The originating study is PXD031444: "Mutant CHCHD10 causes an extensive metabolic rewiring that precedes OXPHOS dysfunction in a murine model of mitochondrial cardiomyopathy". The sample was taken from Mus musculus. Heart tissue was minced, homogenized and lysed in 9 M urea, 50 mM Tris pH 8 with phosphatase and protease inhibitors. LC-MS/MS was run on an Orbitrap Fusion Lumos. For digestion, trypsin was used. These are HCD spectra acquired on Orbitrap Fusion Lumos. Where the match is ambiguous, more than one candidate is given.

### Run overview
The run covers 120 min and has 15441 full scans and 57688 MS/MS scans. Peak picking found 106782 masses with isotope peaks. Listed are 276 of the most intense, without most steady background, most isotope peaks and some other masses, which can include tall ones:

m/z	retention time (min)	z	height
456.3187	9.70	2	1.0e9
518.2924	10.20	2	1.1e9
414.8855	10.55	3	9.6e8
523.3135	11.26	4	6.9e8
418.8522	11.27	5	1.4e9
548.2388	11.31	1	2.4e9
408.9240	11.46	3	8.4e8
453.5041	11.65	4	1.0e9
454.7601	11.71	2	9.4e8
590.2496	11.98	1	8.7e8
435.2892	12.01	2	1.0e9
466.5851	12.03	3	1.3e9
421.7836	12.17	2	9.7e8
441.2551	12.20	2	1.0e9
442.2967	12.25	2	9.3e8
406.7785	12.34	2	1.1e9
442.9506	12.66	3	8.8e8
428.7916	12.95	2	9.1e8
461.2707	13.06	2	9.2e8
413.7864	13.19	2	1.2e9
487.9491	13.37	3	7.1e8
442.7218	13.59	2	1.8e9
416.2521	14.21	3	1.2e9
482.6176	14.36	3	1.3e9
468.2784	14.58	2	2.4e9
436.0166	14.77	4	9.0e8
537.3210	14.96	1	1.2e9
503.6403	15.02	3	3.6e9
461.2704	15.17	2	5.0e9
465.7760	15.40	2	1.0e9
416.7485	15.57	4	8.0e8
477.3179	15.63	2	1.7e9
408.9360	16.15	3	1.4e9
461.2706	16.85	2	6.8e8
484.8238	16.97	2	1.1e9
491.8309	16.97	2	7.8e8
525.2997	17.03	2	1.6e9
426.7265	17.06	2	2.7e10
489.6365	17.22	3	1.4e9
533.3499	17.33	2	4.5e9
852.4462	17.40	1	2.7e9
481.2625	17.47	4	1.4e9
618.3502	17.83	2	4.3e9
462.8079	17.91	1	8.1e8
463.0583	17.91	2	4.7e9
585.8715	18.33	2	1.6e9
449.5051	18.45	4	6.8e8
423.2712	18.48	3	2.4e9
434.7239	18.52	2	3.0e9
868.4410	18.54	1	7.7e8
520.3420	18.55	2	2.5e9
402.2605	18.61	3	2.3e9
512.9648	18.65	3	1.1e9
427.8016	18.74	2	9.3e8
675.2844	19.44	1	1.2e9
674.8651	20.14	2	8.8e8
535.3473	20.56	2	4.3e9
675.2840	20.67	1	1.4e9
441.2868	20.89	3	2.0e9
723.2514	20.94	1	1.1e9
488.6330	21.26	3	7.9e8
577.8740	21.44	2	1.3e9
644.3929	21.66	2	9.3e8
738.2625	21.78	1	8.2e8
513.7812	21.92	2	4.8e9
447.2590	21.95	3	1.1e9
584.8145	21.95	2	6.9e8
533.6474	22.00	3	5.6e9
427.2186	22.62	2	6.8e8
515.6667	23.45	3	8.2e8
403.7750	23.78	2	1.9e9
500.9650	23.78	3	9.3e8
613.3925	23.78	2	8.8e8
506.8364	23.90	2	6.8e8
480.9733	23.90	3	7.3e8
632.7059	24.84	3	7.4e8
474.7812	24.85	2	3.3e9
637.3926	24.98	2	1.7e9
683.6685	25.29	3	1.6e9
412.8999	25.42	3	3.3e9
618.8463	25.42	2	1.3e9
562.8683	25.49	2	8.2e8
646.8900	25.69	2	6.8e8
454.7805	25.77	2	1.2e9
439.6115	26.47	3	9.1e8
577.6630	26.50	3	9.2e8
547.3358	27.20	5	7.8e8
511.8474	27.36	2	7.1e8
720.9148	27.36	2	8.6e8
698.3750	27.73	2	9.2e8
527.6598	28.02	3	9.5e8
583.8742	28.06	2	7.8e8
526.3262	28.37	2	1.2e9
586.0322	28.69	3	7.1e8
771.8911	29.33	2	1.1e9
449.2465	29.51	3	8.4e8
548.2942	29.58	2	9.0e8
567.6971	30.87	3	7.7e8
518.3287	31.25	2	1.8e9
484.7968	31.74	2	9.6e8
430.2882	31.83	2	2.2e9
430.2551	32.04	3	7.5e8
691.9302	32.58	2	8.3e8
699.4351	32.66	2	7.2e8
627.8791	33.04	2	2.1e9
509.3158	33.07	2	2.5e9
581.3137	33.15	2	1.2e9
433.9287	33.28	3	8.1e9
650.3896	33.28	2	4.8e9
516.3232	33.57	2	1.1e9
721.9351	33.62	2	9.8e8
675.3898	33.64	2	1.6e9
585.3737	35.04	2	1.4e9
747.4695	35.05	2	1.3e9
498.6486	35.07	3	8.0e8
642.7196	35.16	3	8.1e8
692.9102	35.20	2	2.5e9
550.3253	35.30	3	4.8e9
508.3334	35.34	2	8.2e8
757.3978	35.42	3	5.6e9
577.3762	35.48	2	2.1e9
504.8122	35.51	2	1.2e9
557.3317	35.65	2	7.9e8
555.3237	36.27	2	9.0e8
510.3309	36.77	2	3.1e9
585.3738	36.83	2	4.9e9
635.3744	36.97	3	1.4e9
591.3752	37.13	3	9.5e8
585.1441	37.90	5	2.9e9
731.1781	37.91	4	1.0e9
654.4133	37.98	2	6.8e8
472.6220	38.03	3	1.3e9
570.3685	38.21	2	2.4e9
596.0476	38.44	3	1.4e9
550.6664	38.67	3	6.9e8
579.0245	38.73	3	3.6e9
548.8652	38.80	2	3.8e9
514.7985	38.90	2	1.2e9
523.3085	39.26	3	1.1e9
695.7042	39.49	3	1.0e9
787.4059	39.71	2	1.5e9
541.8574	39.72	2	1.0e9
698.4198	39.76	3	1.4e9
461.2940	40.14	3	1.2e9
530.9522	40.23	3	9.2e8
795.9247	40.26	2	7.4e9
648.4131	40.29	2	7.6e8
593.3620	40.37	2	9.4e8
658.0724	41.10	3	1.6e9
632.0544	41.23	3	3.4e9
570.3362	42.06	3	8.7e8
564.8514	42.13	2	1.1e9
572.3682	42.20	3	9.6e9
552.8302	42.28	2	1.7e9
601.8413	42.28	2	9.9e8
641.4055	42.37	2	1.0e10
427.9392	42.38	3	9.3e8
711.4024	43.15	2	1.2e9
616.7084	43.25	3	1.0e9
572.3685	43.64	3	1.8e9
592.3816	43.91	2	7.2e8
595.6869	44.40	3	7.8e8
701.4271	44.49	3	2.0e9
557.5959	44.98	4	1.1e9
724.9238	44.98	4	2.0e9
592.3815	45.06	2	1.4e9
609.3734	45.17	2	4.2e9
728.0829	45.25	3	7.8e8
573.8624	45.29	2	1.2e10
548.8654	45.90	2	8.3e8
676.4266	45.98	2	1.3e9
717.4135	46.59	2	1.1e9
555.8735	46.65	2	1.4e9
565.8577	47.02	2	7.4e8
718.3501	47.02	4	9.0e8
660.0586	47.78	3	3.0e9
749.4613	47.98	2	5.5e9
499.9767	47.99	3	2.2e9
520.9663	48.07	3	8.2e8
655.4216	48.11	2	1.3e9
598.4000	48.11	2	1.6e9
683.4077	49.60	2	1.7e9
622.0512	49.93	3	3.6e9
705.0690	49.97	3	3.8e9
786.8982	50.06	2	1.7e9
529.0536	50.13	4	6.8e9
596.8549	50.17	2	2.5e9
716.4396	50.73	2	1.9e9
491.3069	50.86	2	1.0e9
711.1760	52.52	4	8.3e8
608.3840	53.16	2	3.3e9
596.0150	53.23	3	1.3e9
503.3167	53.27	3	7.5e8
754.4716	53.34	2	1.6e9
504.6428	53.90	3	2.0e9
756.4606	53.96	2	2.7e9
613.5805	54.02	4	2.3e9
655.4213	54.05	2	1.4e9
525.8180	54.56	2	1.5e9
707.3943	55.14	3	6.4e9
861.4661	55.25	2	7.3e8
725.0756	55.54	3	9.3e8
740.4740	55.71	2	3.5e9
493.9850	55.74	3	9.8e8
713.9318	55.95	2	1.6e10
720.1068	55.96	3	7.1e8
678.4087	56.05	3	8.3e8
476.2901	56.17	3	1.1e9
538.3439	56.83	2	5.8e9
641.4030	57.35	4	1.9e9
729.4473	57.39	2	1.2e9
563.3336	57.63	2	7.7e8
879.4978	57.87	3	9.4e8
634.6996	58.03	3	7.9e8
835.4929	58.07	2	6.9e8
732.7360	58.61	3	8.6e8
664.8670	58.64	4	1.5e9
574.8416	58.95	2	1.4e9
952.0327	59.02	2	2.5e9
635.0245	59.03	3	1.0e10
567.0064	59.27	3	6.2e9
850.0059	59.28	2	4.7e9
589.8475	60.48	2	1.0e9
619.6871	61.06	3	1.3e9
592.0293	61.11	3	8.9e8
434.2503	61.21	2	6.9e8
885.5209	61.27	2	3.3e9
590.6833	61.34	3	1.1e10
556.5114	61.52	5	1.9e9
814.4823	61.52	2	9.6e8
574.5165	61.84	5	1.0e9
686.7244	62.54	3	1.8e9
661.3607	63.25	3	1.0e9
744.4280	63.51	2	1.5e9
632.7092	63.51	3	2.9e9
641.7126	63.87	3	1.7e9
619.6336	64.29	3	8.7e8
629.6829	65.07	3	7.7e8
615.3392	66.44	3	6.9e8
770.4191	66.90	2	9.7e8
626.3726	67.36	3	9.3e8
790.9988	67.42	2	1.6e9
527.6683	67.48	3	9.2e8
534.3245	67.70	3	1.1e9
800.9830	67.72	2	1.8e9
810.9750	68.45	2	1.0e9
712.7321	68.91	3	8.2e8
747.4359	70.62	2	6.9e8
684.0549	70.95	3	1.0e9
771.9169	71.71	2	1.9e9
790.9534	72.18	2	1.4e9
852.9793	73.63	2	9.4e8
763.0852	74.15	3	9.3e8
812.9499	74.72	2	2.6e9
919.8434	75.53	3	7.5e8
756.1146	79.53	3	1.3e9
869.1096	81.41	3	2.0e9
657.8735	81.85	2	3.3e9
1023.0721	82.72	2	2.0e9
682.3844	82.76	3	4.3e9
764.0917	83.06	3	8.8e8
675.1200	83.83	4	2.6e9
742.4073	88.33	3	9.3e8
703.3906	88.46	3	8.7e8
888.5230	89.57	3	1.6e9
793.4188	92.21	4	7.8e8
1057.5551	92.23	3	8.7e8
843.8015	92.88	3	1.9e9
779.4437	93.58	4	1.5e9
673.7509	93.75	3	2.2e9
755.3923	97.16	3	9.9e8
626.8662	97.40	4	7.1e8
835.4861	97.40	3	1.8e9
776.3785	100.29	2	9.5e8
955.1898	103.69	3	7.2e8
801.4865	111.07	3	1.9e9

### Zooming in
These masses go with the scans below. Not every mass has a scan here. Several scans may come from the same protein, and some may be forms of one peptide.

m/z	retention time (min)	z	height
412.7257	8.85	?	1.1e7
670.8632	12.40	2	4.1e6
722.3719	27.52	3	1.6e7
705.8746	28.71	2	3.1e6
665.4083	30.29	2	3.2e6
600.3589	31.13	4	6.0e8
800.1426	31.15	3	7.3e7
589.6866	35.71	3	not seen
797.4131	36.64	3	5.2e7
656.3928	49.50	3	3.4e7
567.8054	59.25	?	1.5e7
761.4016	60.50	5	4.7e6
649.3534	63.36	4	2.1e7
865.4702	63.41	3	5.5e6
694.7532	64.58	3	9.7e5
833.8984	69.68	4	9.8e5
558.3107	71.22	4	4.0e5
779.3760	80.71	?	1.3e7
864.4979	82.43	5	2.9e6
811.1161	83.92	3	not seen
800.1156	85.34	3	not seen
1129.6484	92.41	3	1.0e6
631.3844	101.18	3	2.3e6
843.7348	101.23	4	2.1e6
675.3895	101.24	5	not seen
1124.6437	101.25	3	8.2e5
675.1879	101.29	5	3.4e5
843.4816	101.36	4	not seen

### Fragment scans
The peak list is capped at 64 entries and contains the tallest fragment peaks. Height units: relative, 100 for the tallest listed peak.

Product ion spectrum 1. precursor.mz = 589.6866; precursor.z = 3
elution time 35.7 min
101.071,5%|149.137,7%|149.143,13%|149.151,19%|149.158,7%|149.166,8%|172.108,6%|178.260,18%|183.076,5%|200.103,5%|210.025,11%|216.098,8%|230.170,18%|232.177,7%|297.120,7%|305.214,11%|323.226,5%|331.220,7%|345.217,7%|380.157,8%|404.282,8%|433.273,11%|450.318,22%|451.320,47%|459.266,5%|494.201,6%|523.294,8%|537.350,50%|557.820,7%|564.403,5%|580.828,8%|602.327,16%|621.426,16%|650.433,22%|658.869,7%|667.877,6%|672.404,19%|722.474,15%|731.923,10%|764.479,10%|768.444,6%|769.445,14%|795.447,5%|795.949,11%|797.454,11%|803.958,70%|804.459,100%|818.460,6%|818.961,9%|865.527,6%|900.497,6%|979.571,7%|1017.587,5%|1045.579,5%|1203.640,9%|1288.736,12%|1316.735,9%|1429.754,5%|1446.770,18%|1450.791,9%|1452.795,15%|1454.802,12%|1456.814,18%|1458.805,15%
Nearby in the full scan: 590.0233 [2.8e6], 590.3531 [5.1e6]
Best candidate: [+304.2071]-VREPMQTGIK[+304.2071]
Estimated probability: 99%
Alternatives: nothing close
Protein: ATP synthase F(1) complex subunit alpha, mitochondrial (Atp5f1a, Q03265)
Peak identities:
451.320  y1
564.403  y2
621.426  y3
722.474  y4
404.282  b1
345.217  b3++
459.266  b5++
1045.579  b6
523.294  b6++
1203.640  b8
602.327  b8++
1316.735  b9
658.869  b9++
672.404  b3-NH3
900.497  b5-NH3
1017.587  a6
1288.736  a9
101.071  immonium Q
305.214  whole tag

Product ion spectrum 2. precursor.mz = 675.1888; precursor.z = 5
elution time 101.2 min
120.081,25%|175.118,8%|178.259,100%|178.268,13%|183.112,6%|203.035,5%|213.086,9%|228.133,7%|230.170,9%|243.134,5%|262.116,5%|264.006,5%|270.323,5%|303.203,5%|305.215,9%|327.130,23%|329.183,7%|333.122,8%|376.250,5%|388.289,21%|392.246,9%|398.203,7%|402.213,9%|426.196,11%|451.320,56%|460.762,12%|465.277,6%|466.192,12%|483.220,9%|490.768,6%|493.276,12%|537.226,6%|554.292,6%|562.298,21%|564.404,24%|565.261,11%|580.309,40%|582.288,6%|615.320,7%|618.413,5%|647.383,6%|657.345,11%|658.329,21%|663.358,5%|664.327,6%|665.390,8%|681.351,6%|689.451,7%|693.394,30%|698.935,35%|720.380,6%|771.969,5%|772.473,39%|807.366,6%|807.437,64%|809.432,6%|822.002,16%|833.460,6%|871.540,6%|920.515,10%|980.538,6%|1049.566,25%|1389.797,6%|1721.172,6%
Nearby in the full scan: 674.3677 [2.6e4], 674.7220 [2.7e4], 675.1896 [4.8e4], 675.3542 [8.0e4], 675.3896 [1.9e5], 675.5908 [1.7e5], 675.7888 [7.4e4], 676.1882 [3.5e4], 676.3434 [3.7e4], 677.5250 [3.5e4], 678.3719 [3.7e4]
Best candidate: [+304.2071]-GMSLNLEPDNVGVVVFGN[+0.9840]DK[+304.2071]LIK[+304.2071]
Estimated probability: 90%
Alternatives: nothing close
Protein: ATP synthase F(1) complex subunit alpha, mitochondrial (Atp5f1a, Q03265)
Peak identities:
451.320  y1
564.404  y2
698.935  y7++
772.473  y8++
822.002  y9++
871.540  y10++
493.276  b2
580.309  b3
693.394  b4
807.437  b5
920.515  b6
1049.566  b7
562.298  b3-H2O
465.277  a2
213.086  internal PD
228.133  internal LN
243.134  internal LE
327.130  internal PDN
426.196  internal PDNV
483.220  internal PDNVG
582.288  internal PDNVGV
120.081  immonium F
305.215  whole tag

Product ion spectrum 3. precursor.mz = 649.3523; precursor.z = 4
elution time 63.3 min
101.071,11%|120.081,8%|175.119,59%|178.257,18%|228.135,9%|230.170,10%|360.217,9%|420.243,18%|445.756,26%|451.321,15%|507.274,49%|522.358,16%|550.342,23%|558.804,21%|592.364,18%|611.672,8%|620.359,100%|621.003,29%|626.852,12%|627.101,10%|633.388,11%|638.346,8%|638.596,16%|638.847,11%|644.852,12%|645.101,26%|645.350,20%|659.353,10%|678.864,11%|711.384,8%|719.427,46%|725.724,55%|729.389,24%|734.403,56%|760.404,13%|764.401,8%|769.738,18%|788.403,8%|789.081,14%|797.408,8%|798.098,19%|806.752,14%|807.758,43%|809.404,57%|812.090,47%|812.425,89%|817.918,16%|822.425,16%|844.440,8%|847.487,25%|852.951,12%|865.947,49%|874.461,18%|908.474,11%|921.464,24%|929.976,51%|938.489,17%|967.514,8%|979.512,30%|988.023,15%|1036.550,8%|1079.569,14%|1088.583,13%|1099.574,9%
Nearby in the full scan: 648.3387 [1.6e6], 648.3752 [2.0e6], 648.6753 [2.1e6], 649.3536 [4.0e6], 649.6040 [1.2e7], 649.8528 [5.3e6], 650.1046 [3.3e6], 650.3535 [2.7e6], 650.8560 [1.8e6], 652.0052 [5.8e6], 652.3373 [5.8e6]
Best candidate: [+304.2071]-DSIVQLC[+57.0215]TTRPERPMAFLR
Estimated probability: 99%
Alternatives: nothing close
Protein: cAMP-dependent protein kinase type I-alpha regulatory subunit (Prkar1a, Q9DBC7)
Peak identities:
175.119  y1
734.403  y6
445.756  y7++
558.804  y9++
817.918  y13++
874.461  y14++
938.489  y15++
988.023  y16++
725.724  y18+++
420.243  b1
507.274  b2
620.359  b3
719.427  b4
847.487  b5
852.951  b12++
621.003  b13+++
769.738  b17+++
1099.574  y9-NH3
678.864  y11-NH3++
729.389  y12-NH3++
809.404  y13-NH3++
865.947  y14-NH3++
929.976  y15-NH3++
1079.569  y18-NH3++
844.440  b12-NH3++
592.364  a3
644.852  parent-H2O++++
645.101  parent-NH3++++
228.135  internal VQ
101.071  immonium Q
120.081  immonium F
645.350  parent-NH3++++ iso1

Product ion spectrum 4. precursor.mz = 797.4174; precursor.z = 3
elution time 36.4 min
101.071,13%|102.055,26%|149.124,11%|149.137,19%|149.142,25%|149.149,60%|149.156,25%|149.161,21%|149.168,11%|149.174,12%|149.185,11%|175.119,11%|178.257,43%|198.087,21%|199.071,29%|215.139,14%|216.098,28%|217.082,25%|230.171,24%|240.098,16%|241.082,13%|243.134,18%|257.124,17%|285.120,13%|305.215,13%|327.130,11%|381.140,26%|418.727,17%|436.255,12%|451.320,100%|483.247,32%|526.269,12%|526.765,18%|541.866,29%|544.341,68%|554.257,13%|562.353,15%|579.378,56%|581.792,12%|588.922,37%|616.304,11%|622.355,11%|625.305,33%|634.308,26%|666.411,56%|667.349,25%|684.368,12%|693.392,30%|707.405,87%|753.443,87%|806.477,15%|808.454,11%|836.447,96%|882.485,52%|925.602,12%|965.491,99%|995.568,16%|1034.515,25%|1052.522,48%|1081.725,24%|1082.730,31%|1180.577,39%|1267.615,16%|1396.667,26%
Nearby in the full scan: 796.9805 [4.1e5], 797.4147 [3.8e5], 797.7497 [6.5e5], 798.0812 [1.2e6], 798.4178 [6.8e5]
Best candidate: [+304.2071]-MVSALQQQQQQQQQQQR isolated at M+1
Estimated probability: 35%
Alternatives: nothing close
Protein: Trinucleotide repeat-containing gene 6B protein (Tnrc6b, Q8BKI2), if the peptide is right
Peak identities:
175.119  y1
436.255  b1
622.355  b3
693.392  b4
806.477  b5
101.071  immonium Q
305.215  whole tag

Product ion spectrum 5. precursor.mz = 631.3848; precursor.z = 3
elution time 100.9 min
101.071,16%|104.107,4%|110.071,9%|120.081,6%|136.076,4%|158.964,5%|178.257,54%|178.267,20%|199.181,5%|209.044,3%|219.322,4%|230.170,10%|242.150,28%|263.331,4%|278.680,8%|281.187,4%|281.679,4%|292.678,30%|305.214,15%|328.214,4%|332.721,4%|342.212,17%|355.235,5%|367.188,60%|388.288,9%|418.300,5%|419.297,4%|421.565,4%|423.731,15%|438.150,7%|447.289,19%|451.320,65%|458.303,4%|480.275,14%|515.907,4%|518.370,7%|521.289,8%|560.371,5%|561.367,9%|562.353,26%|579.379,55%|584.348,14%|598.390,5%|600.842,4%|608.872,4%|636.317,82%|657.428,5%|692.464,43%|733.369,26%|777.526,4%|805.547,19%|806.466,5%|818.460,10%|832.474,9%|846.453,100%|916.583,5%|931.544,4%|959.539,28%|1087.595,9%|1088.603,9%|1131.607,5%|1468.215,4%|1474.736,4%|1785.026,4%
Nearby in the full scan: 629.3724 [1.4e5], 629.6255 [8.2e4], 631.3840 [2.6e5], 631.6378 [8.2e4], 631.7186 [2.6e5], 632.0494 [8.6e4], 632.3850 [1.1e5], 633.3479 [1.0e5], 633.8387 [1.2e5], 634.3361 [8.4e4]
Best candidate: [+304.2071]-TDDPLLQLLQK[+304.2071]
Estimated probability: 99%
Alternatives: nothing close
Protein: m7GpppX diphosphatase (Dcps, Q9DAR7)
Peak identities:
451.320  y1
579.379  y2
692.464  y3
805.547  y4
521.289  b2
636.317  b3
733.369  b4
846.453  b5
959.539  b6
1087.595  b7
561.367  y2-H2O
562.353  y2-NH3
281.679  y2-NH3++
916.583  y5-NH3
818.460  a5
931.544  a6
242.150  internal LQ
355.235  internal LLQ
101.071  immonium Q
305.214  whole tag
1088.603  b7 iso1

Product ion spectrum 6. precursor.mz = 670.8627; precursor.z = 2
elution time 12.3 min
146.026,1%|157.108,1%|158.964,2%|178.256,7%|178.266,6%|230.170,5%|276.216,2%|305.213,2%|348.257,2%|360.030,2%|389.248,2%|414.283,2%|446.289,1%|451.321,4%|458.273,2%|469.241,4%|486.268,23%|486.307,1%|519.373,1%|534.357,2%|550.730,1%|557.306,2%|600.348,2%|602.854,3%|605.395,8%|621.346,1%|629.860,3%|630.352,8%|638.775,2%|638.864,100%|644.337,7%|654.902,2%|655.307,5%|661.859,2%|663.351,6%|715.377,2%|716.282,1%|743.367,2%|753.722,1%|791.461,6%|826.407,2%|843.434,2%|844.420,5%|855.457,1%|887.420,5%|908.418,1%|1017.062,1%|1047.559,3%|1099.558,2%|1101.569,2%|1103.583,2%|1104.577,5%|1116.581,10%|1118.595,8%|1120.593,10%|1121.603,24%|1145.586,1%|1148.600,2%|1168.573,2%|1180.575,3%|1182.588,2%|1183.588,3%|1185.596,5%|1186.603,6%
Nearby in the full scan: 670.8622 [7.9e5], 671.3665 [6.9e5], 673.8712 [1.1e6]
Best candidate: RLTDADAM[+15.9949]K[+304.2071]
Estimated probability: 65%
Alternatives: nothing close
Protein: ATP synthase F(1) complex subunit alpha, mitochondrial (Atp5f1a, Q03265), if the peptide is right
Peak identities:
451.321  y1
855.457  y5
486.268  b4
557.306  b5
743.367  b7
534.357  y2-CH4SO
605.395  y3-CH4SO
791.461  y5-CH4SO
469.241  b4-NH3
655.307  b6-NH3
826.407  b8-CH4SO
458.273  a4
715.377  a7
638.864  parent-CH4SO++
661.859  parent-H2O++
305.213  whole tag

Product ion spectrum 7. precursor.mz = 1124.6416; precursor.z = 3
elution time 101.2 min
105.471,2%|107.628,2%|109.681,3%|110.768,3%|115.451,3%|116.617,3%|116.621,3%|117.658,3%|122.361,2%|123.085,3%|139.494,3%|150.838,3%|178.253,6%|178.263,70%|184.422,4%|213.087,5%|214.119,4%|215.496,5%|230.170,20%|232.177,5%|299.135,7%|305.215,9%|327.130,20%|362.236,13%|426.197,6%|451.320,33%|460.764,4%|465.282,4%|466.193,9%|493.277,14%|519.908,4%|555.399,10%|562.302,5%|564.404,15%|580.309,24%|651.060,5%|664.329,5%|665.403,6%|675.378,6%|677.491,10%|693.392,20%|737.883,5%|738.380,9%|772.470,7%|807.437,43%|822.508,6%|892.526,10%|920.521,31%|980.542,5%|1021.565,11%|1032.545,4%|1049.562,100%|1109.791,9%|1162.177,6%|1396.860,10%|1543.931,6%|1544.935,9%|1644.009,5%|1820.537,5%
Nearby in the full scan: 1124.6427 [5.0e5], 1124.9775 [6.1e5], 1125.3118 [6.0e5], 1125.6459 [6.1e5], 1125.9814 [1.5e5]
The same neutral mass as scan 2, in a different charge state and at about the same time. The peaks in common include that scan's b3, b4, b5, b6, b7, y1, y2 and y8++.
Best candidate: [+304.2071]-GMSLNLEPDNVGVVVFGN[+0.9840]DK[+304.2071]LIK[+304.2071]
Estimated probability: 95%
Alternatives: nothing close
Protein: ATP synthase F(1) complex subunit alpha, mitochondrial (Atp5f1a, Q03265)
Peak identities:
451.320  y1
564.404  y2
677.491  y3
1109.791  y4
555.399  y4++
1396.860  y7
1543.931  y8
772.470  y8++
1162.177  y16++
362.236  b1
493.277  b2
580.309  b3
693.392  b4
807.437  b5
920.521  b6
1049.562  b7
562.302  b3-H2O
675.378  b4-H2O
1032.545  b7-NH3
465.282  a2
892.526  a6
1021.565  a7
213.087  internal PD
214.119  internal NV
327.130  internal PDN
426.197  internal PDNV
305.215  whole tag
1544.935  y8 iso1

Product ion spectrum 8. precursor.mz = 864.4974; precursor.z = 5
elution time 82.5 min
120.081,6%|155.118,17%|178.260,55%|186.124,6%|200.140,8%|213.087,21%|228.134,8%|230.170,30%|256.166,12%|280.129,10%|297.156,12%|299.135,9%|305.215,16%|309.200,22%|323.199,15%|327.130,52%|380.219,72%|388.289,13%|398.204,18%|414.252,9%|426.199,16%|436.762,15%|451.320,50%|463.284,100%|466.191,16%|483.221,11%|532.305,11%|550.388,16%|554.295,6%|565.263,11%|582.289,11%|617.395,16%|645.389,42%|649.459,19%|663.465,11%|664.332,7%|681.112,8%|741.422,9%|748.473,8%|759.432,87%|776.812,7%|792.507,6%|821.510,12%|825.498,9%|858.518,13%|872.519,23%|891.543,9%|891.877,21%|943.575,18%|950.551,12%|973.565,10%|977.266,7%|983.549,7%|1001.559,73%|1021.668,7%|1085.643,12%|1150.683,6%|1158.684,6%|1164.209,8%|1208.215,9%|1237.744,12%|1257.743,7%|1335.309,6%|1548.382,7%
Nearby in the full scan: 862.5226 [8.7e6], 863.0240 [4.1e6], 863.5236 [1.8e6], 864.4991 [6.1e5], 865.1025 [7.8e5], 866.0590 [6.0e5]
Best candidate: [+304.2071]-GM[+15.9949]SLNLEPDNVGVVVFGNDK[+304.2071]LIK[+304.2071]EGDVVK[+304.2071]
Estimated probability: 90%
Alternatives: nothing close
Protein: ATP synthase F(1) complex subunit alpha, mitochondrial (Atp5f1a, Q03265)
Peak identities:
451.320  y1
550.388  y2
649.459  y3
821.510  y5
950.551  y6
748.473  y8++
681.112  y10+++
1164.209  y13++
1237.744  y14++
825.498  y14+++
858.518  y15+++
891.543  y16+++
943.575  y18+++
532.305  b3-CH4SO
645.389  b4-CH4SO
759.432  b5-CH4SO
872.519  b6-CH4SO
1001.559  b7-CH4SO
120.081  immonium F
305.215  whole tag
891.877  y16+++ iso1

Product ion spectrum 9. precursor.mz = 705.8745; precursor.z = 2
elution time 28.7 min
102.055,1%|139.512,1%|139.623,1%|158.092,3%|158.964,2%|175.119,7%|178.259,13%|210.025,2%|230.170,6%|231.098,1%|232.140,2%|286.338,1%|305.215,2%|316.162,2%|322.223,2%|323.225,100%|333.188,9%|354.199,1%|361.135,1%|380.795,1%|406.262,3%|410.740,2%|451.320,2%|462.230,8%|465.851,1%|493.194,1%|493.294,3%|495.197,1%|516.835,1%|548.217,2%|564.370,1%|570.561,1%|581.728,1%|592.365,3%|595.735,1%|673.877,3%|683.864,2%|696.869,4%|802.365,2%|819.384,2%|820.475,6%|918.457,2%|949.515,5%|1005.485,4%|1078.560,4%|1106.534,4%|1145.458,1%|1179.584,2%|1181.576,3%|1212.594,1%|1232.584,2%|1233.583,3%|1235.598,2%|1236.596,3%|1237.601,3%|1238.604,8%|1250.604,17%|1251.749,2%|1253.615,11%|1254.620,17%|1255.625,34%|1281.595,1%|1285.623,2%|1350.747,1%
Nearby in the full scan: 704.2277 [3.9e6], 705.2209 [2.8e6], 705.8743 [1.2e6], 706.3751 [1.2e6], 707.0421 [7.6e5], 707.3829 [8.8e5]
Best candidate: [+304.2071]-TSVDLEETGR
Estimated probability: 99%
Alternatives: nothing close
Protein: ATP synthase F(1) complex subunit alpha, mitochondrial (Atp5f1a, Q03265)
Peak identities:
175.119  y1
232.140  y2
333.188  y3
462.230  y4
819.384  y7
918.457  y8
1005.485  y9
406.262  b1
493.294  b2
592.365  b3
820.475  b5
949.515  b6
1078.560  b7
158.092  y1-NH3
316.162  y3-NH3
802.365  y7-NH3
564.370  a3
696.869  parent-H2O++
102.055  immonium E
305.215  whole tag

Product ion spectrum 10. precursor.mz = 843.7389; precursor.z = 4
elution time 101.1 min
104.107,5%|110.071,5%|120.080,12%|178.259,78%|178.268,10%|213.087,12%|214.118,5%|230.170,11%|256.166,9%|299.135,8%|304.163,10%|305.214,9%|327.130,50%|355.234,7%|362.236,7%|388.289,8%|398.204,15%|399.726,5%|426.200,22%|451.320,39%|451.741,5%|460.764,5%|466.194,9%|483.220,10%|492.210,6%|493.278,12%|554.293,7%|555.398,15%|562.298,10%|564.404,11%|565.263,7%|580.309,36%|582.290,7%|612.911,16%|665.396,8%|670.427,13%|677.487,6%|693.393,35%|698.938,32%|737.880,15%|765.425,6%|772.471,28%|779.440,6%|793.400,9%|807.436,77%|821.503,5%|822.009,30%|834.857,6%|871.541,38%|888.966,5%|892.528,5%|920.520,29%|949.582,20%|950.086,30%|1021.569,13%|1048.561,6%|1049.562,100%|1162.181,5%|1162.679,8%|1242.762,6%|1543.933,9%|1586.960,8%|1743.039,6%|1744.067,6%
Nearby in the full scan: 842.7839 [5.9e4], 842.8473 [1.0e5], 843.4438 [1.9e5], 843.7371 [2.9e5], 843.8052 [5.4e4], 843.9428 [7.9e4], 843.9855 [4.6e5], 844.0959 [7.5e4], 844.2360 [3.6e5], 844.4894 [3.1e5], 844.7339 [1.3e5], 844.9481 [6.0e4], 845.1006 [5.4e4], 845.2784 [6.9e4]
The same neutral mass as scan 2, at another charge and at about the same time. Recurring here: scan 2's b6, b7, y1, y2, y7++, y8++, y9++ and y10++.
Best candidate: [+304.2071]-GMSLNLEPDNVGVVVFGN[+0.9840]DK[+304.2071]LIK[+304.2071]
Estimated probability: 90%
Alternatives: nothing close
Protein: ATP synthase F(1) complex subunit alpha, mitochondrial (Atp5f1a, Q03265)
Peak identities:
451.320  y1
564.404  y2
677.487  y3
555.398  y4++
612.911  y5++
670.427  y6++
698.938  y7++
1543.933  y8
772.471  y8++
822.009  y9++
871.541  y10++
949.582  y12++
1162.181  y16++
362.236  b1
493.278  b2
580.309  b3
693.393  b4
807.436  b5
920.520  b6
1049.562  b7
562.298  b3-H2O
665.396  a4
779.440  a5
892.528  a6
1021.569  a7
213.087  internal PD
214.118  internal NV
256.166  internal VGV
304.163  internal VFG
327.130  internal PDN
355.234  internal VGVV
426.200  internal PDNV
483.220  internal PDNVG
582.290  internal PDNVGV
120.080  immonium F
305.214  whole tag
950.086  y12++ iso1
1162.679  y16++ iso1

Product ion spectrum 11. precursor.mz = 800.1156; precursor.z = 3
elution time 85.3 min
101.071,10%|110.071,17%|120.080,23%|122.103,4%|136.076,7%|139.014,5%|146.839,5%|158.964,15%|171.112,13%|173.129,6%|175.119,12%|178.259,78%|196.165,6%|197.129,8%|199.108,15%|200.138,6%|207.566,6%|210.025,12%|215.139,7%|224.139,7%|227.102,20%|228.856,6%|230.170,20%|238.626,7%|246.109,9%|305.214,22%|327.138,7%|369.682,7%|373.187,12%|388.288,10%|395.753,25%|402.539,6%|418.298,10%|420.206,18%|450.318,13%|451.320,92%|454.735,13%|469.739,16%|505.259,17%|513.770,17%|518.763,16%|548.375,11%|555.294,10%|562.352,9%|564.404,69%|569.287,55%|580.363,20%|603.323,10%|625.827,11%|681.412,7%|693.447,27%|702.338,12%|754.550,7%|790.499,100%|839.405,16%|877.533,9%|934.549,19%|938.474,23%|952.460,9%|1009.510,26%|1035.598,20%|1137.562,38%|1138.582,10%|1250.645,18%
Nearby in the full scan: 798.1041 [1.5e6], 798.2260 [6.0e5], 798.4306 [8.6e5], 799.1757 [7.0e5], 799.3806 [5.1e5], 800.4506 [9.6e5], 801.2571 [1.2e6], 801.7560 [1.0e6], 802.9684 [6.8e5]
Best candidate: TPFQVEHVAQLLTGSPELK[+304.2071]
Estimated probability: 99%
Alternatives: nothing close
Protein: m7GpppX diphosphatase (Dcps, Q9DAR7)
Peak identities:
451.320  y1
564.404  y2
693.447  y3
790.499  y4
395.753  y4++
877.533  y5
934.549  y6
1035.598  y7
199.108  b2
839.405  b7
420.206  b7++
938.474  b8
469.739  b8++
1009.510  b9
505.259  b9++
1137.562  b10
569.287  b10++
1250.645  b11
625.827  b11++
555.294  b5-H2O
171.112  a2
197.129  internal LT-H2O
215.139  internal LT
227.102  internal PE
246.109  internal TGS
373.187  internal PFQ
101.071  immonium Q
110.071  immonium H
120.080  immonium F
305.214  whole tag

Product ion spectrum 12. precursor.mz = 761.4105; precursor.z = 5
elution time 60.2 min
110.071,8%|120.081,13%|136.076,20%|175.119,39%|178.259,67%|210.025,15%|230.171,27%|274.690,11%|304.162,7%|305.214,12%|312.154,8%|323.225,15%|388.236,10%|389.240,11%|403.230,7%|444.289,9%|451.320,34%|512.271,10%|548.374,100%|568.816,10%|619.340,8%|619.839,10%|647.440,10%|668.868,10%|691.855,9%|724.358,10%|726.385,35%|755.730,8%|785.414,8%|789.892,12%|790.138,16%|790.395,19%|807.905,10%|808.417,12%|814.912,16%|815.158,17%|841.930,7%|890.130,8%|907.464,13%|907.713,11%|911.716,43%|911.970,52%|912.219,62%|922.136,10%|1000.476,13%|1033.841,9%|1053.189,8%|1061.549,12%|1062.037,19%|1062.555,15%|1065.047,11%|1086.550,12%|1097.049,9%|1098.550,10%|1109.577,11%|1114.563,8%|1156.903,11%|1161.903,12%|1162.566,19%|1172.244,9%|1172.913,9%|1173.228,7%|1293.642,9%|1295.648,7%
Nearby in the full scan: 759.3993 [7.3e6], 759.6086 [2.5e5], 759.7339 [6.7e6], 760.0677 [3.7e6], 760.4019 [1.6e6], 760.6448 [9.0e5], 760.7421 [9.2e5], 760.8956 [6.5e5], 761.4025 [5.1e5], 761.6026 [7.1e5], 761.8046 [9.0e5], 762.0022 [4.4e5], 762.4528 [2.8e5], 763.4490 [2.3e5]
Best candidate: unknown

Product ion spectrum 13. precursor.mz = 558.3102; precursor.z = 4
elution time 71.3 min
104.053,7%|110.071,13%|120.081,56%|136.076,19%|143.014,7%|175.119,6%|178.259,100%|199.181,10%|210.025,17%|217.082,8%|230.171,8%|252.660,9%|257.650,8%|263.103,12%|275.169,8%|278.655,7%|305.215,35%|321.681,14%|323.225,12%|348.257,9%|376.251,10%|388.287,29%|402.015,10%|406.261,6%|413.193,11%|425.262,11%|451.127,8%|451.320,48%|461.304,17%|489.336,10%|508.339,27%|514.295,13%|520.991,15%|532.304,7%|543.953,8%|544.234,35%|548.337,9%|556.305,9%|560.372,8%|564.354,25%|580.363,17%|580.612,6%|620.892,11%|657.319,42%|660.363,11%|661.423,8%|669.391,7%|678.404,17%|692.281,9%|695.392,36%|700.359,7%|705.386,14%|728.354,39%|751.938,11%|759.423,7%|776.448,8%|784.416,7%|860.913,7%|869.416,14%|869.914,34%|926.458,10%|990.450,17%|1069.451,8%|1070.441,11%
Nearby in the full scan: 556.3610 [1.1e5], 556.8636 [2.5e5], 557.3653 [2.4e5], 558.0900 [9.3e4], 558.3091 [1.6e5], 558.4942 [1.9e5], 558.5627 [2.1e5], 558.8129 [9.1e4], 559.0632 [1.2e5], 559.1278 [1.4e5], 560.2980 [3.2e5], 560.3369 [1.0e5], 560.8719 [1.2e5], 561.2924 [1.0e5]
Best candidate: HGAFMLAFDLK[+304.2071]DEK[+304.2071]
Estimated probability: 99%
Alternatives: nothing close
Protein: Alpha-1-acid glycoprotein 1 (Orm1, Q60590) (or a close relative)
Peak identities:
451.320  y1
580.363  y2
695.392  y3
564.354  y4++
620.892  y5++
678.404  y6++
751.938  y7++
413.193  b4
544.234  b5
657.319  b6
728.354  b7
990.450  b9
759.423  b11-H2O++
700.359  a7
661.423  internal DLK[+304.2071]
776.448  internal DLK[+304.2071]D
104.053  immonium M
110.071  immonium H
120.081  immonium F
305.215  whole tag

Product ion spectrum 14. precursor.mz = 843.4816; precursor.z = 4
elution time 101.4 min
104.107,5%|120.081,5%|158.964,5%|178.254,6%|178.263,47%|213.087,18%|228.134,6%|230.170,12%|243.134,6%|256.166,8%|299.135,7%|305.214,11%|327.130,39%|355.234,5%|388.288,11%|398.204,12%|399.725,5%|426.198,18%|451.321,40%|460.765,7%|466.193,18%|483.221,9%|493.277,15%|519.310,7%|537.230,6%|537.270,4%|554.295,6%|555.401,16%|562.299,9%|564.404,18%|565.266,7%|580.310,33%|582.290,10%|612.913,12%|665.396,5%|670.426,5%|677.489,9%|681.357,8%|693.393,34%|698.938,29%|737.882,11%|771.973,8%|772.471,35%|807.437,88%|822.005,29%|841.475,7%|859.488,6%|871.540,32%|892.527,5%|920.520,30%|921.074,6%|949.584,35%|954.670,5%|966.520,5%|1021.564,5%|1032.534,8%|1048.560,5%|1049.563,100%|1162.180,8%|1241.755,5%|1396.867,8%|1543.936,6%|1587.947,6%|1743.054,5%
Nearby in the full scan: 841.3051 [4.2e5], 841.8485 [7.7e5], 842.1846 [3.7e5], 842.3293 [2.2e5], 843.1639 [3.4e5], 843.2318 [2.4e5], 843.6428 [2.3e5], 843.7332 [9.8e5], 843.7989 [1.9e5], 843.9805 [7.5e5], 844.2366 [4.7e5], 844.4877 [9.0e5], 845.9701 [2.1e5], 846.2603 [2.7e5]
Relative to scan 7, the neutral mass is about 1.01 Da lighter. Shared peaks include that scan's b4, b5, b6, b7, y1, y2, y3 and y4++. Moved by the same mass, divided by the ion's charge: that scan's y8++ to 771.973.
Best candidate: [+304.2071]-GMSLNLEPDNVGVVVFGNDK[+304.2071]LIK[+304.2071]
Estimated probability: 90%
Alternatives: nothing close
Protein: ATP synthase F(1) complex subunit alpha, mitochondrial (Atp5f1a, Q03265)
Peak identities:
451.321  y1
564.404  y2
677.489  y3
555.401  y4++
612.913  y5++
771.973  y8++
493.277  b2
580.310  b3
693.393  b4
807.437  b5
920.520  b6
1049.563  b7
562.299  b3-H2O
1032.534  b7-NH3
665.396  a4
892.527  a6
1021.564  a7
213.087  internal PD
228.134  internal LN
243.134  internal LE
256.166  internal VGV
327.130  internal PDN
355.234  internal VGVV
426.198  internal PDNV
483.221  internal PDNVG
582.290  internal PDNVGV
120.081  immonium F
305.214  whole tag

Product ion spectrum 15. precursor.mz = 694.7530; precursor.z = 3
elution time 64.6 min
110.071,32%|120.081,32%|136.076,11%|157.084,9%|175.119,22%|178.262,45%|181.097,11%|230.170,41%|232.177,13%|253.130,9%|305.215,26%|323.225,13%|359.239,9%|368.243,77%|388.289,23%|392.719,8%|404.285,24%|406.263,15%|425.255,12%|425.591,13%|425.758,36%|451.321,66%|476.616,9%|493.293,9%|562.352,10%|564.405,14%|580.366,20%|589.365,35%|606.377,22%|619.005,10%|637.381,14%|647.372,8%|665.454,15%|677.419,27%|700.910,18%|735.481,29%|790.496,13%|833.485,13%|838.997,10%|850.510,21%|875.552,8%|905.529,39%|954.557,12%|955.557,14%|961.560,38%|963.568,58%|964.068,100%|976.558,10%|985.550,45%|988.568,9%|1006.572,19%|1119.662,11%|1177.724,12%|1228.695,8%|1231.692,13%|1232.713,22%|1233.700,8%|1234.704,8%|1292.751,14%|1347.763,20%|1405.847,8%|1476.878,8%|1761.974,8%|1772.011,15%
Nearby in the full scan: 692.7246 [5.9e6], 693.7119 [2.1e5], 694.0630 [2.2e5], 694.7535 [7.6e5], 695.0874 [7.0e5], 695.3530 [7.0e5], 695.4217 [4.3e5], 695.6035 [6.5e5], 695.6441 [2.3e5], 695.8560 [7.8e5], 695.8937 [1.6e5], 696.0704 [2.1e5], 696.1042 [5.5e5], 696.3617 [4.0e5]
Best candidate: [+304.2071]-TSIAIDTIIN[+0.9840]QK[+304.2071]R
Estimated probability: 99%
Alternatives: nothing close
Protein: ATP synthase F(1) complex subunit alpha, mitochondrial (Atp5f1a, Q03265)
Peak identities:
175.119  y1
735.481  y3
368.243  y3++
850.510  y4
425.758  y4++
1177.724  y7
589.365  y7++
1292.751  y8
1405.847  y9
1476.878  y10
838.997  y12++
406.263  b1
493.293  b2
606.377  b3
677.419  b4
790.496  b5
905.529  b6
1006.572  b7
1119.662  b8
1347.763  b10
954.557  b12++
833.485  y4-NH3
580.366  y7-H2O++
988.568  b7-H2O
305.215  whole tag

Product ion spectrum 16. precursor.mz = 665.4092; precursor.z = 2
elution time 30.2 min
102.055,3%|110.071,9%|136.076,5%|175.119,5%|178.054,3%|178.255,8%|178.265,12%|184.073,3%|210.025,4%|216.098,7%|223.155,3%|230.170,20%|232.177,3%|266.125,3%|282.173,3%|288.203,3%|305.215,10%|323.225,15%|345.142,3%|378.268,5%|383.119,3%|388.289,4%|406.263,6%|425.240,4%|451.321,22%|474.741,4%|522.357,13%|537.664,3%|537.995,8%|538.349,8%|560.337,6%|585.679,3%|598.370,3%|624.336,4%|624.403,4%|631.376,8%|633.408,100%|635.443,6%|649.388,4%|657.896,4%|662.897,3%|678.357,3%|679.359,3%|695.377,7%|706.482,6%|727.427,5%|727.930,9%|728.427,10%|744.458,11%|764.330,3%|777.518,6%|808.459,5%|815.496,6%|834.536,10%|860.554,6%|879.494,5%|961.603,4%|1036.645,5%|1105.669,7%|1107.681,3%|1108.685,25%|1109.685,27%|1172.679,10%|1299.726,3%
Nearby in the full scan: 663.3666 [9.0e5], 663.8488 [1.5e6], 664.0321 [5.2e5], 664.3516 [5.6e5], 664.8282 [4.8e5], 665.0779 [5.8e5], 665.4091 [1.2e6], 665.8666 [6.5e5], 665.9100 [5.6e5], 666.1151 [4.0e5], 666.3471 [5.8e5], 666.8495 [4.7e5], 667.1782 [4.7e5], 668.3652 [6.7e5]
Best candidate: [+304.2071]-TM[+15.9949]AALAK[+304.2071]
Estimated probability: 99%
Alternatives: nothing close
Protein: cAMP-dependent protein kinase type I-alpha regulatory subunit (Prkar1a, Q9DBC7)
Peak identities:
451.321  y1
522.357  y2
635.443  y3
706.482  y4
777.518  y5
406.263  b1
624.336  b3
695.377  b4
808.459  b5
879.494  b6
860.554  y6-CH4SO
560.337  b3-CH4SO
631.376  b4-CH4SO
744.458  b5-CH4SO
815.496  b6-CH4SO
378.268  a1
633.408  parent-CH4SO++
305.215  whole tag

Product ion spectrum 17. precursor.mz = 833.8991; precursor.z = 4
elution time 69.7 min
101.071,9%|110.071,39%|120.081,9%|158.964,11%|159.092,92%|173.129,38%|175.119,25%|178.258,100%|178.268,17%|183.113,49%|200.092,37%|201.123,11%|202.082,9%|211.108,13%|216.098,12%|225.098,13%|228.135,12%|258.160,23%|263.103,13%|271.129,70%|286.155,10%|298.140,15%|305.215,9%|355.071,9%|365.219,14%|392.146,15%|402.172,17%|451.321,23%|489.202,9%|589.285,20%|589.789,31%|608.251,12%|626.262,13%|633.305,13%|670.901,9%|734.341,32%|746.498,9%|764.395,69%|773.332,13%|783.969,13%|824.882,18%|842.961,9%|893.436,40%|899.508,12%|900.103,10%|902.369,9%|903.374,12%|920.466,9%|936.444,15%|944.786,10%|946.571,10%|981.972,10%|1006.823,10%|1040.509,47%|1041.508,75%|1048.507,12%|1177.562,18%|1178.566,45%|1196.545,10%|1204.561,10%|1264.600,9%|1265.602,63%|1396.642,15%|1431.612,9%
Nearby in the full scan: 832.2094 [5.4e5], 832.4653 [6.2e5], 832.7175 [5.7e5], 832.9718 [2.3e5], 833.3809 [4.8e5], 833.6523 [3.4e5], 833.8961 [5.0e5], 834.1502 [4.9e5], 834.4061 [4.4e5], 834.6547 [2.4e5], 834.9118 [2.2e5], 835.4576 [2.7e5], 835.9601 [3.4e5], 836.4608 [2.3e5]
Best candidate: unassigned

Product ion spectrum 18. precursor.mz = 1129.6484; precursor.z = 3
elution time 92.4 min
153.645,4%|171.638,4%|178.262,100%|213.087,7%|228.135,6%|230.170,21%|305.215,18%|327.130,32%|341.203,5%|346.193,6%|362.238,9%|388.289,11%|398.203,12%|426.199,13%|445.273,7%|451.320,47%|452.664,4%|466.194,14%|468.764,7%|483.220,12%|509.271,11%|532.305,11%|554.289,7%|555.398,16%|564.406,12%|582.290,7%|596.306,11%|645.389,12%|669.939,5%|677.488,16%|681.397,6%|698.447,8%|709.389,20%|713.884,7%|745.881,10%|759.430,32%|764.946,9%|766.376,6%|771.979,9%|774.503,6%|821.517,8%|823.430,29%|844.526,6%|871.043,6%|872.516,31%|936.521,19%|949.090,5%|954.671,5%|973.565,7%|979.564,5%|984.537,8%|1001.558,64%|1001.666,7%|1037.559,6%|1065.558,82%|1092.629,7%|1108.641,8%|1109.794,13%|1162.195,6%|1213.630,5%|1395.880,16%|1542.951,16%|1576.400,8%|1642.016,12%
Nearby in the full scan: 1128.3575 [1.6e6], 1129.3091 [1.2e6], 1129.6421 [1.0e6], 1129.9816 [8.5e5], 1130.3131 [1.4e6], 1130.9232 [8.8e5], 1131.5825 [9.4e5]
Against scan 14, this peptide measures about 16.03 Da heavier. Recurring here: scan 14's y1, y2, y3, y4++ and y8++.
Best candidate: [+304.2071]-GM[+15.9949]SLNLEPDNVGVVVFGNDK[+304.2071]LIK[+304.2071]
Estimated probability: 99%
Alternatives: nothing close
Protein: ATP synthase F(1) complex subunit alpha, mitochondrial (Atp5f1a, Q03265)
Peak identities:
451.320  y1
564.406  y2
677.488  y3
1109.794  y4
555.398  y4++
669.939  y6++
1395.880  y7
698.447  y7++
1542.951  y8
771.979  y8++
1642.016  y9
821.517  y9++
871.043  y10++
949.090  y12++
362.238  b1
509.271  b2
596.306  b3
709.389  b4
823.430  b5
936.521  b6
1065.558  b7
445.273  b2-CH4SO
532.305  b3-CH4SO
645.389  b4-CH4SO
759.430  b5-CH4SO
872.516  b6-CH4SO
1001.558  b7-CH4SO
681.397  a4
1037.559  a7
327.130  internal PDN
426.199  internal PDNV
483.220  internal PDNVG
582.290  internal PDNVGV
774.503  internal DK[+304.2071]LI
305.215  whole tag

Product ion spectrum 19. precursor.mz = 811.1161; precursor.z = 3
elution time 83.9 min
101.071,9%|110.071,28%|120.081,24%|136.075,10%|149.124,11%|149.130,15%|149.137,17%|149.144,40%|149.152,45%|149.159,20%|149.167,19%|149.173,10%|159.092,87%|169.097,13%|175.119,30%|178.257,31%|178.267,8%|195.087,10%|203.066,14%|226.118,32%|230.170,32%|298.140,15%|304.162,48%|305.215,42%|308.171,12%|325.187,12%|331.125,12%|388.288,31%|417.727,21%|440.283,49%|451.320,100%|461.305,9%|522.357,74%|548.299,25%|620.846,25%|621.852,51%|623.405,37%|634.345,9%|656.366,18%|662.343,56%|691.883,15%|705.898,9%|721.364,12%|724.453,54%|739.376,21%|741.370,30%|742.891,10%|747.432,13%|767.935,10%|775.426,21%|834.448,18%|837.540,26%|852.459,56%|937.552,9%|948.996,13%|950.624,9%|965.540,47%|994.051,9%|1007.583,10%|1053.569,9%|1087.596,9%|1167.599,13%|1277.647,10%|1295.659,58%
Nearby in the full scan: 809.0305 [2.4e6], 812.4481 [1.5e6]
Best candidate: HGLTTGATLISDQWLLTTAK[+304.2071]
Estimated probability: 90%
Alternatives: nothing close
Protein: Haptoglobin (Hp, Q61646)
Peak identities:
451.320  y1
522.357  y2
623.405  y3
724.453  y4
837.540  y5
950.624  y6
195.087  b2
308.171  b3
739.376  b8
852.459  b9
965.540  b10
1167.599  b12
1295.659  b13
741.370  b14++
721.364  b8-H2O
834.448  b9-H2O
417.727  b9-H2O++
1277.647  b13-H2O
937.552  a10
203.066  internal SD
331.125  internal SDQ
101.071  immonium Q
110.071  immonium H
159.092  immonium W
305.215  whole tag

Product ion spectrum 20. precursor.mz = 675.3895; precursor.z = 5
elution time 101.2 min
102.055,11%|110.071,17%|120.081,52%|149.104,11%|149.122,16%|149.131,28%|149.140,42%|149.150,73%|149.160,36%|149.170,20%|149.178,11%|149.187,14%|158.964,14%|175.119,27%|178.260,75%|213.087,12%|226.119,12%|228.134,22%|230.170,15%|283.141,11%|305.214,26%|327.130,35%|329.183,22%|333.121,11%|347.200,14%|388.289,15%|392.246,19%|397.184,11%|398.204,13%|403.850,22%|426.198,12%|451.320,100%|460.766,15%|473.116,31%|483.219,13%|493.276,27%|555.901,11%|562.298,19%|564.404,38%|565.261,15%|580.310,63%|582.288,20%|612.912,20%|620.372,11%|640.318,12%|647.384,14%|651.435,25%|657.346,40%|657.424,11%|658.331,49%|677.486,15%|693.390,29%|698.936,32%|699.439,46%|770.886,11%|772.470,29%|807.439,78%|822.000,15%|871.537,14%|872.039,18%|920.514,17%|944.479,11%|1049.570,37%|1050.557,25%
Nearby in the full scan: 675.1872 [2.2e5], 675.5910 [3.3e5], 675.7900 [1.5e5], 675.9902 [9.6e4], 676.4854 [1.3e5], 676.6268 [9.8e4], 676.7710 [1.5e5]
Best candidate: [+304.2071]-GMSLNLEPDNVGVVVFGN[+0.9840]DK[+304.2071]LIK[+304.2071] isolated at M+1
Estimated probability: 90%
Alternatives: nothing close
Protein: ATP synthase F(1) complex subunit alpha, mitochondrial (Atp5f1a, Q03265)
Peak identities:
451.320  y1
564.404  y2
677.486  y3
612.912  y5++
698.936  y7++
772.470  y8++
822.000  y9++
871.537  y10++
493.276  b2
580.310  b3
693.390  b4
807.439  b5
920.514  b6
1049.570  b7
562.298  b3-H2O
327.130  internal PDN
426.198  internal PDNV
483.219  internal PDNVG
582.288  internal PDNVGV
102.055  immonium E
120.081  immonium F
305.214  whole tag
699.439  y7++ iso1
872.039  y10++ iso1

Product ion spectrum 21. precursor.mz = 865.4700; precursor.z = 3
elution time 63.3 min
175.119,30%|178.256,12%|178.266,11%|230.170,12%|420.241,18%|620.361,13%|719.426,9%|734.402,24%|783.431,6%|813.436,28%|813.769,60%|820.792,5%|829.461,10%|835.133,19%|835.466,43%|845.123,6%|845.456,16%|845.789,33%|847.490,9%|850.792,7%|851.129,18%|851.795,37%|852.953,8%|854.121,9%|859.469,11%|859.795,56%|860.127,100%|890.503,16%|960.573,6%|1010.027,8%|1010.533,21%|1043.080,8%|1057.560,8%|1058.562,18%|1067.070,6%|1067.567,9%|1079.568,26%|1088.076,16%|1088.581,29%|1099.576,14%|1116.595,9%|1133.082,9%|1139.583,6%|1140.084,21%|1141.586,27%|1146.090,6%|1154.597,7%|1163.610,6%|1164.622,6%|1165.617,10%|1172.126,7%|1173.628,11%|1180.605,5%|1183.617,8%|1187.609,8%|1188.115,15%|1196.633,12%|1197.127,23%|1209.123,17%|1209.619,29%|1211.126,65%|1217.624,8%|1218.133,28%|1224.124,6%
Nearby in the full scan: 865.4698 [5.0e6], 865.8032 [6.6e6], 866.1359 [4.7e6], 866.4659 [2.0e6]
The same neutral mass as scan 3, at another charge and at about the same time. Shared peaks include scan 3's b1, b3, b4, b5, b12++, y1 and y6.
Best candidate: [+304.2071]-DSIVQLC[+57.0215]TTRPERPMAFLR
Estimated probability: 99%
Alternatives: nothing close
Protein: cAMP-dependent protein kinase type I-alpha regulatory subunit (Prkar1a, Q9DBC7)
Peak identities:
175.119  y1
734.402  y6
890.503  y7
1116.595  y9
1088.076  y18++
420.241  b1
620.361  b3
719.426  b4
847.490  b5
960.573  b6
852.953  b12++
1099.576  y9-NH3
1079.568  y18-NH3++
829.461  b5-H2O
859.469  parent-H2O+++
859.795  parent-NH3+++
860.127  parent-NH3+++ iso1
1088.581  y18++ iso1

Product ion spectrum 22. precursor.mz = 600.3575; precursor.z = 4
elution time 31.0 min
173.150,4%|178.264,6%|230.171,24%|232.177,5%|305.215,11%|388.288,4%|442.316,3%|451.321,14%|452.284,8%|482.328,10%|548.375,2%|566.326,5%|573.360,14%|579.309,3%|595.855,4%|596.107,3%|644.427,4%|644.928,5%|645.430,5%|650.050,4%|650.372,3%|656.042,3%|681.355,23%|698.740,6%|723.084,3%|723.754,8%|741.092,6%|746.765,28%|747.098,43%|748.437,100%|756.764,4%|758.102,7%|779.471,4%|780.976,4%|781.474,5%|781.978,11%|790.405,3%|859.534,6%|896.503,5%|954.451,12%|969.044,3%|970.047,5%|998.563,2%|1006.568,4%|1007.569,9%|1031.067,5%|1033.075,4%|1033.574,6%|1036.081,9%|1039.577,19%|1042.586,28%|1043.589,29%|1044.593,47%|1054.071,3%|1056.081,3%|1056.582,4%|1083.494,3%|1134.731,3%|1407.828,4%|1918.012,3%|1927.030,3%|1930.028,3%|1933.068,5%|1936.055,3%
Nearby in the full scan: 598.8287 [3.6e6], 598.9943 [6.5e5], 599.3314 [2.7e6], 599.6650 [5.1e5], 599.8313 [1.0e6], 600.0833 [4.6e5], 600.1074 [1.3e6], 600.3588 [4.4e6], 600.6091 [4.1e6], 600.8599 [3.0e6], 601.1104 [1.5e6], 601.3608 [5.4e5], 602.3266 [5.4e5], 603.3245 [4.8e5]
Best candidate: [+304.2071]-FNDGTDEK[+304.2071]K[+304.2071]K[+304.2071]
Estimated probability: 99%
Alternatives: nothing close
Protein: ATP synthase F(1) complex subunit alpha, mitochondrial (Atp5f1a, Q03265)
Peak identities:
451.321  y1
442.316  y2++
482.328  y4+++
859.534  y7++
573.360  y7+++
452.284  b1
566.326  b2
681.355  b3
954.451  b6
1083.494  b7
595.855  parent-H2O++++
596.107  parent-NH3++++
305.215  whole tag

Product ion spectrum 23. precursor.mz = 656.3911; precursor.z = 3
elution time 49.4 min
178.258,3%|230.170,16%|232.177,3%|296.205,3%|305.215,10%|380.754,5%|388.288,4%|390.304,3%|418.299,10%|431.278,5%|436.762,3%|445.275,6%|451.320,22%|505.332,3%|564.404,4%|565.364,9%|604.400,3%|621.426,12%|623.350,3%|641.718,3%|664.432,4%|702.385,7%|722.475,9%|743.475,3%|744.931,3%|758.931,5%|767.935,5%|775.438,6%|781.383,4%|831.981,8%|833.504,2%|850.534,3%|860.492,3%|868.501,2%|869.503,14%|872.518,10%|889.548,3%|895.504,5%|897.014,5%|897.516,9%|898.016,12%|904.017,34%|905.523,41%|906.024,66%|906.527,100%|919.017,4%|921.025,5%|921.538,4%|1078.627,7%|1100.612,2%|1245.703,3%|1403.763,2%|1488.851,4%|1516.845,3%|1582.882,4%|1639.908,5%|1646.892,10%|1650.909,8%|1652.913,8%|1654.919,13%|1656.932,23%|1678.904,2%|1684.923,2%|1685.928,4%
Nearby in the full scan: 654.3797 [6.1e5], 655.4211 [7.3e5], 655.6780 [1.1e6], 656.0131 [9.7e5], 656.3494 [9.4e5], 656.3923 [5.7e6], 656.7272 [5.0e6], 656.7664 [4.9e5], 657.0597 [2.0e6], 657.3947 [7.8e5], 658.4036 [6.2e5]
Against scan 1, the neutral mass is about 200.11 Da heavier. Shared peaks include that scan's y1, y2, y3 and y4. Moved by the same mass, divided by the ion's charge: scan 1's b1 to 604.400 (b3 here), b3++ to 445.275 (b5++ here), b6 to 1245.703 (b8 here), b6++ to 623.350 (b8++ here), b8 to 1403.763 (b10 here).
Best candidate: [+304.2071]-ISVREPMQTGIK[+304.2071]
Estimated probability: 99%
Alternatives: nothing close
Protein: ATP synthase F(1) complex subunit alpha, mitochondrial (Atp5f1a, Q03265)
Peak identities:
451.320  y1
564.404  y2
621.426  y3
722.475  y4
850.534  y5
1078.627  y7
775.438  y11++
418.299  b1
505.332  b2
604.400  b3
380.754  b4++
889.548  b5
445.275  b5++
1245.703  b8
623.350  b8++
1403.763  b10
702.385  b10++
1516.845  b11
758.931  b11++
833.504  y5-NH3
743.475  b4-NH3
872.518  b5-NH3
436.762  b5-NH3++
1100.612  b7-NH3
390.304  a1
1488.851  a11
305.215  whole tag

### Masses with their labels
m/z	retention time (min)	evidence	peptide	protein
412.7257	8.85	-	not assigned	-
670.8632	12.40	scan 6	RLTDADAM[+15.9949]K[+304.2071] (uncertain)	Atp5f1a, if the peptide is right
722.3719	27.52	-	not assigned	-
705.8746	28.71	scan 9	[+304.2071]-TSVDLEETGR	Atp5f1a
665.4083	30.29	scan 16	[+304.2071]-TM[+15.9949]AALAK[+304.2071]	Prkar1a
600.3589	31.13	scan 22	[+304.2071]-FNDGTDEK[+304.2071]K[+304.2071]K[+304.2071]	Atp5f1a
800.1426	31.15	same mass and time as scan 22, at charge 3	[+304.2071]-FNDGTDEK[+304.2071]K[+304.2071]K[+304.2071]	Atp5f1a
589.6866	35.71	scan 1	[+304.2071]-VREPMQTGIK[+304.2071]	Atp5f1a
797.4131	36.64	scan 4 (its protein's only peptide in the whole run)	[+304.2071]-MVSALQQQQQQQQQQQR isolated at M+1 (only a guess)	Tnrc6b, if the peptide is right (rests on one peptide)
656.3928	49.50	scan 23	[+304.2071]-ISVREPMQTGIK[+304.2071]	Atp5f1a
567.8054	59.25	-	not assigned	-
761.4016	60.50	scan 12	not assigned	-
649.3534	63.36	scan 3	[+304.2071]-DSIVQLC[+57.0215]TTRPERPMAFLR	Prkar1a
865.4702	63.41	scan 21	[+304.2071]-DSIVQLC[+57.0215]TTRPERPMAFLR	Prkar1a
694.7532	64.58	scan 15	[+304.2071]-TSIAIDTIIN[+0.9840]QK[+304.2071]R	Atp5f1a
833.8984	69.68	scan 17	not assigned	-
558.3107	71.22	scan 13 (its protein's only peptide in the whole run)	HGAFMLAFDLK[+304.2071]DEK[+304.2071]	Orm1 (or a close relative) (rests on one peptide)
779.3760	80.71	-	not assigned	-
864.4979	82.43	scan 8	[+304.2071]-GM[+15.9949]SLNLEPDNVGVVVFGNDK[+304.2071]LIK[+304.2071]EGDVVK[+304.2071]	Atp5f1a
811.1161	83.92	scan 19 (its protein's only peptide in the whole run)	HGLTTGATLISDQWLLTTAK[+304.2071]	Hp (rests on one peptide)
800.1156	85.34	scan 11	TPFQVEHVAQLLTGSPELK[+304.2071]	Dcps
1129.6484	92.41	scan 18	[+304.2071]-GM[+15.9949]SLNLEPDNVGVVVFGNDK[+304.2071]LIK[+304.2071]	Atp5f1a
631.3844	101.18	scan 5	[+304.2071]-TDDPLLQLLQK[+304.2071]	Dcps
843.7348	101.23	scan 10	[+304.2071]-GMSLNLEPDNVGVVVFGN[+0.9840]DK[+304.2071]LIK[+304.2071]	Atp5f1a
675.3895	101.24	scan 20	[+304.2071]-GMSLNLEPDNVGVVVFGN[+0.9840]DK[+304.2071]LIK[+304.2071] isolated at M+1	Atp5f1a
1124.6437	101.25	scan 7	[+304.2071]-GMSLNLEPDNVGVVVFGN[+0.9840]DK[+304.2071]LIK[+304.2071]	Atp5f1a
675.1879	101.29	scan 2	[+304.2071]-GMSLNLEPDNVGVVVFGN[+0.9840]DK[+304.2071]LIK[+304.2071]	Atp5f1a
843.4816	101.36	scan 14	[+304.2071]-GMSLNLEPDNVGVVVFGNDK[+304.2071]LIK[+304.2071]	Atp5f1a

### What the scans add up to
- Scans 1, 2, 7, 8, 9, 10, 14, 15, 18, 20, 22 and 23: 7 peptides of ATP synthase F(1) complex subunit alpha, mitochondrial (Atp5f1a, Q03265). These scans cover residues 64-73, 104-132, 183-194 and 219-241 of its 553 residues. Scan 6 may belong here too.
- Scans 3, 16 and 21: 2 peptides of cAMP-dependent protein kinase type I-alpha regulatory subunit (Prkar1a, Q9DBC7). These scans cover residues 33-51 and 124-130 of its 381 residues.
- Scans 5 and 11: 2 peptides of m7GpppX diphosphatase (Dcps, Q9DAR7). These scans cover residues 86-104 and 322-332 of its 338 residues.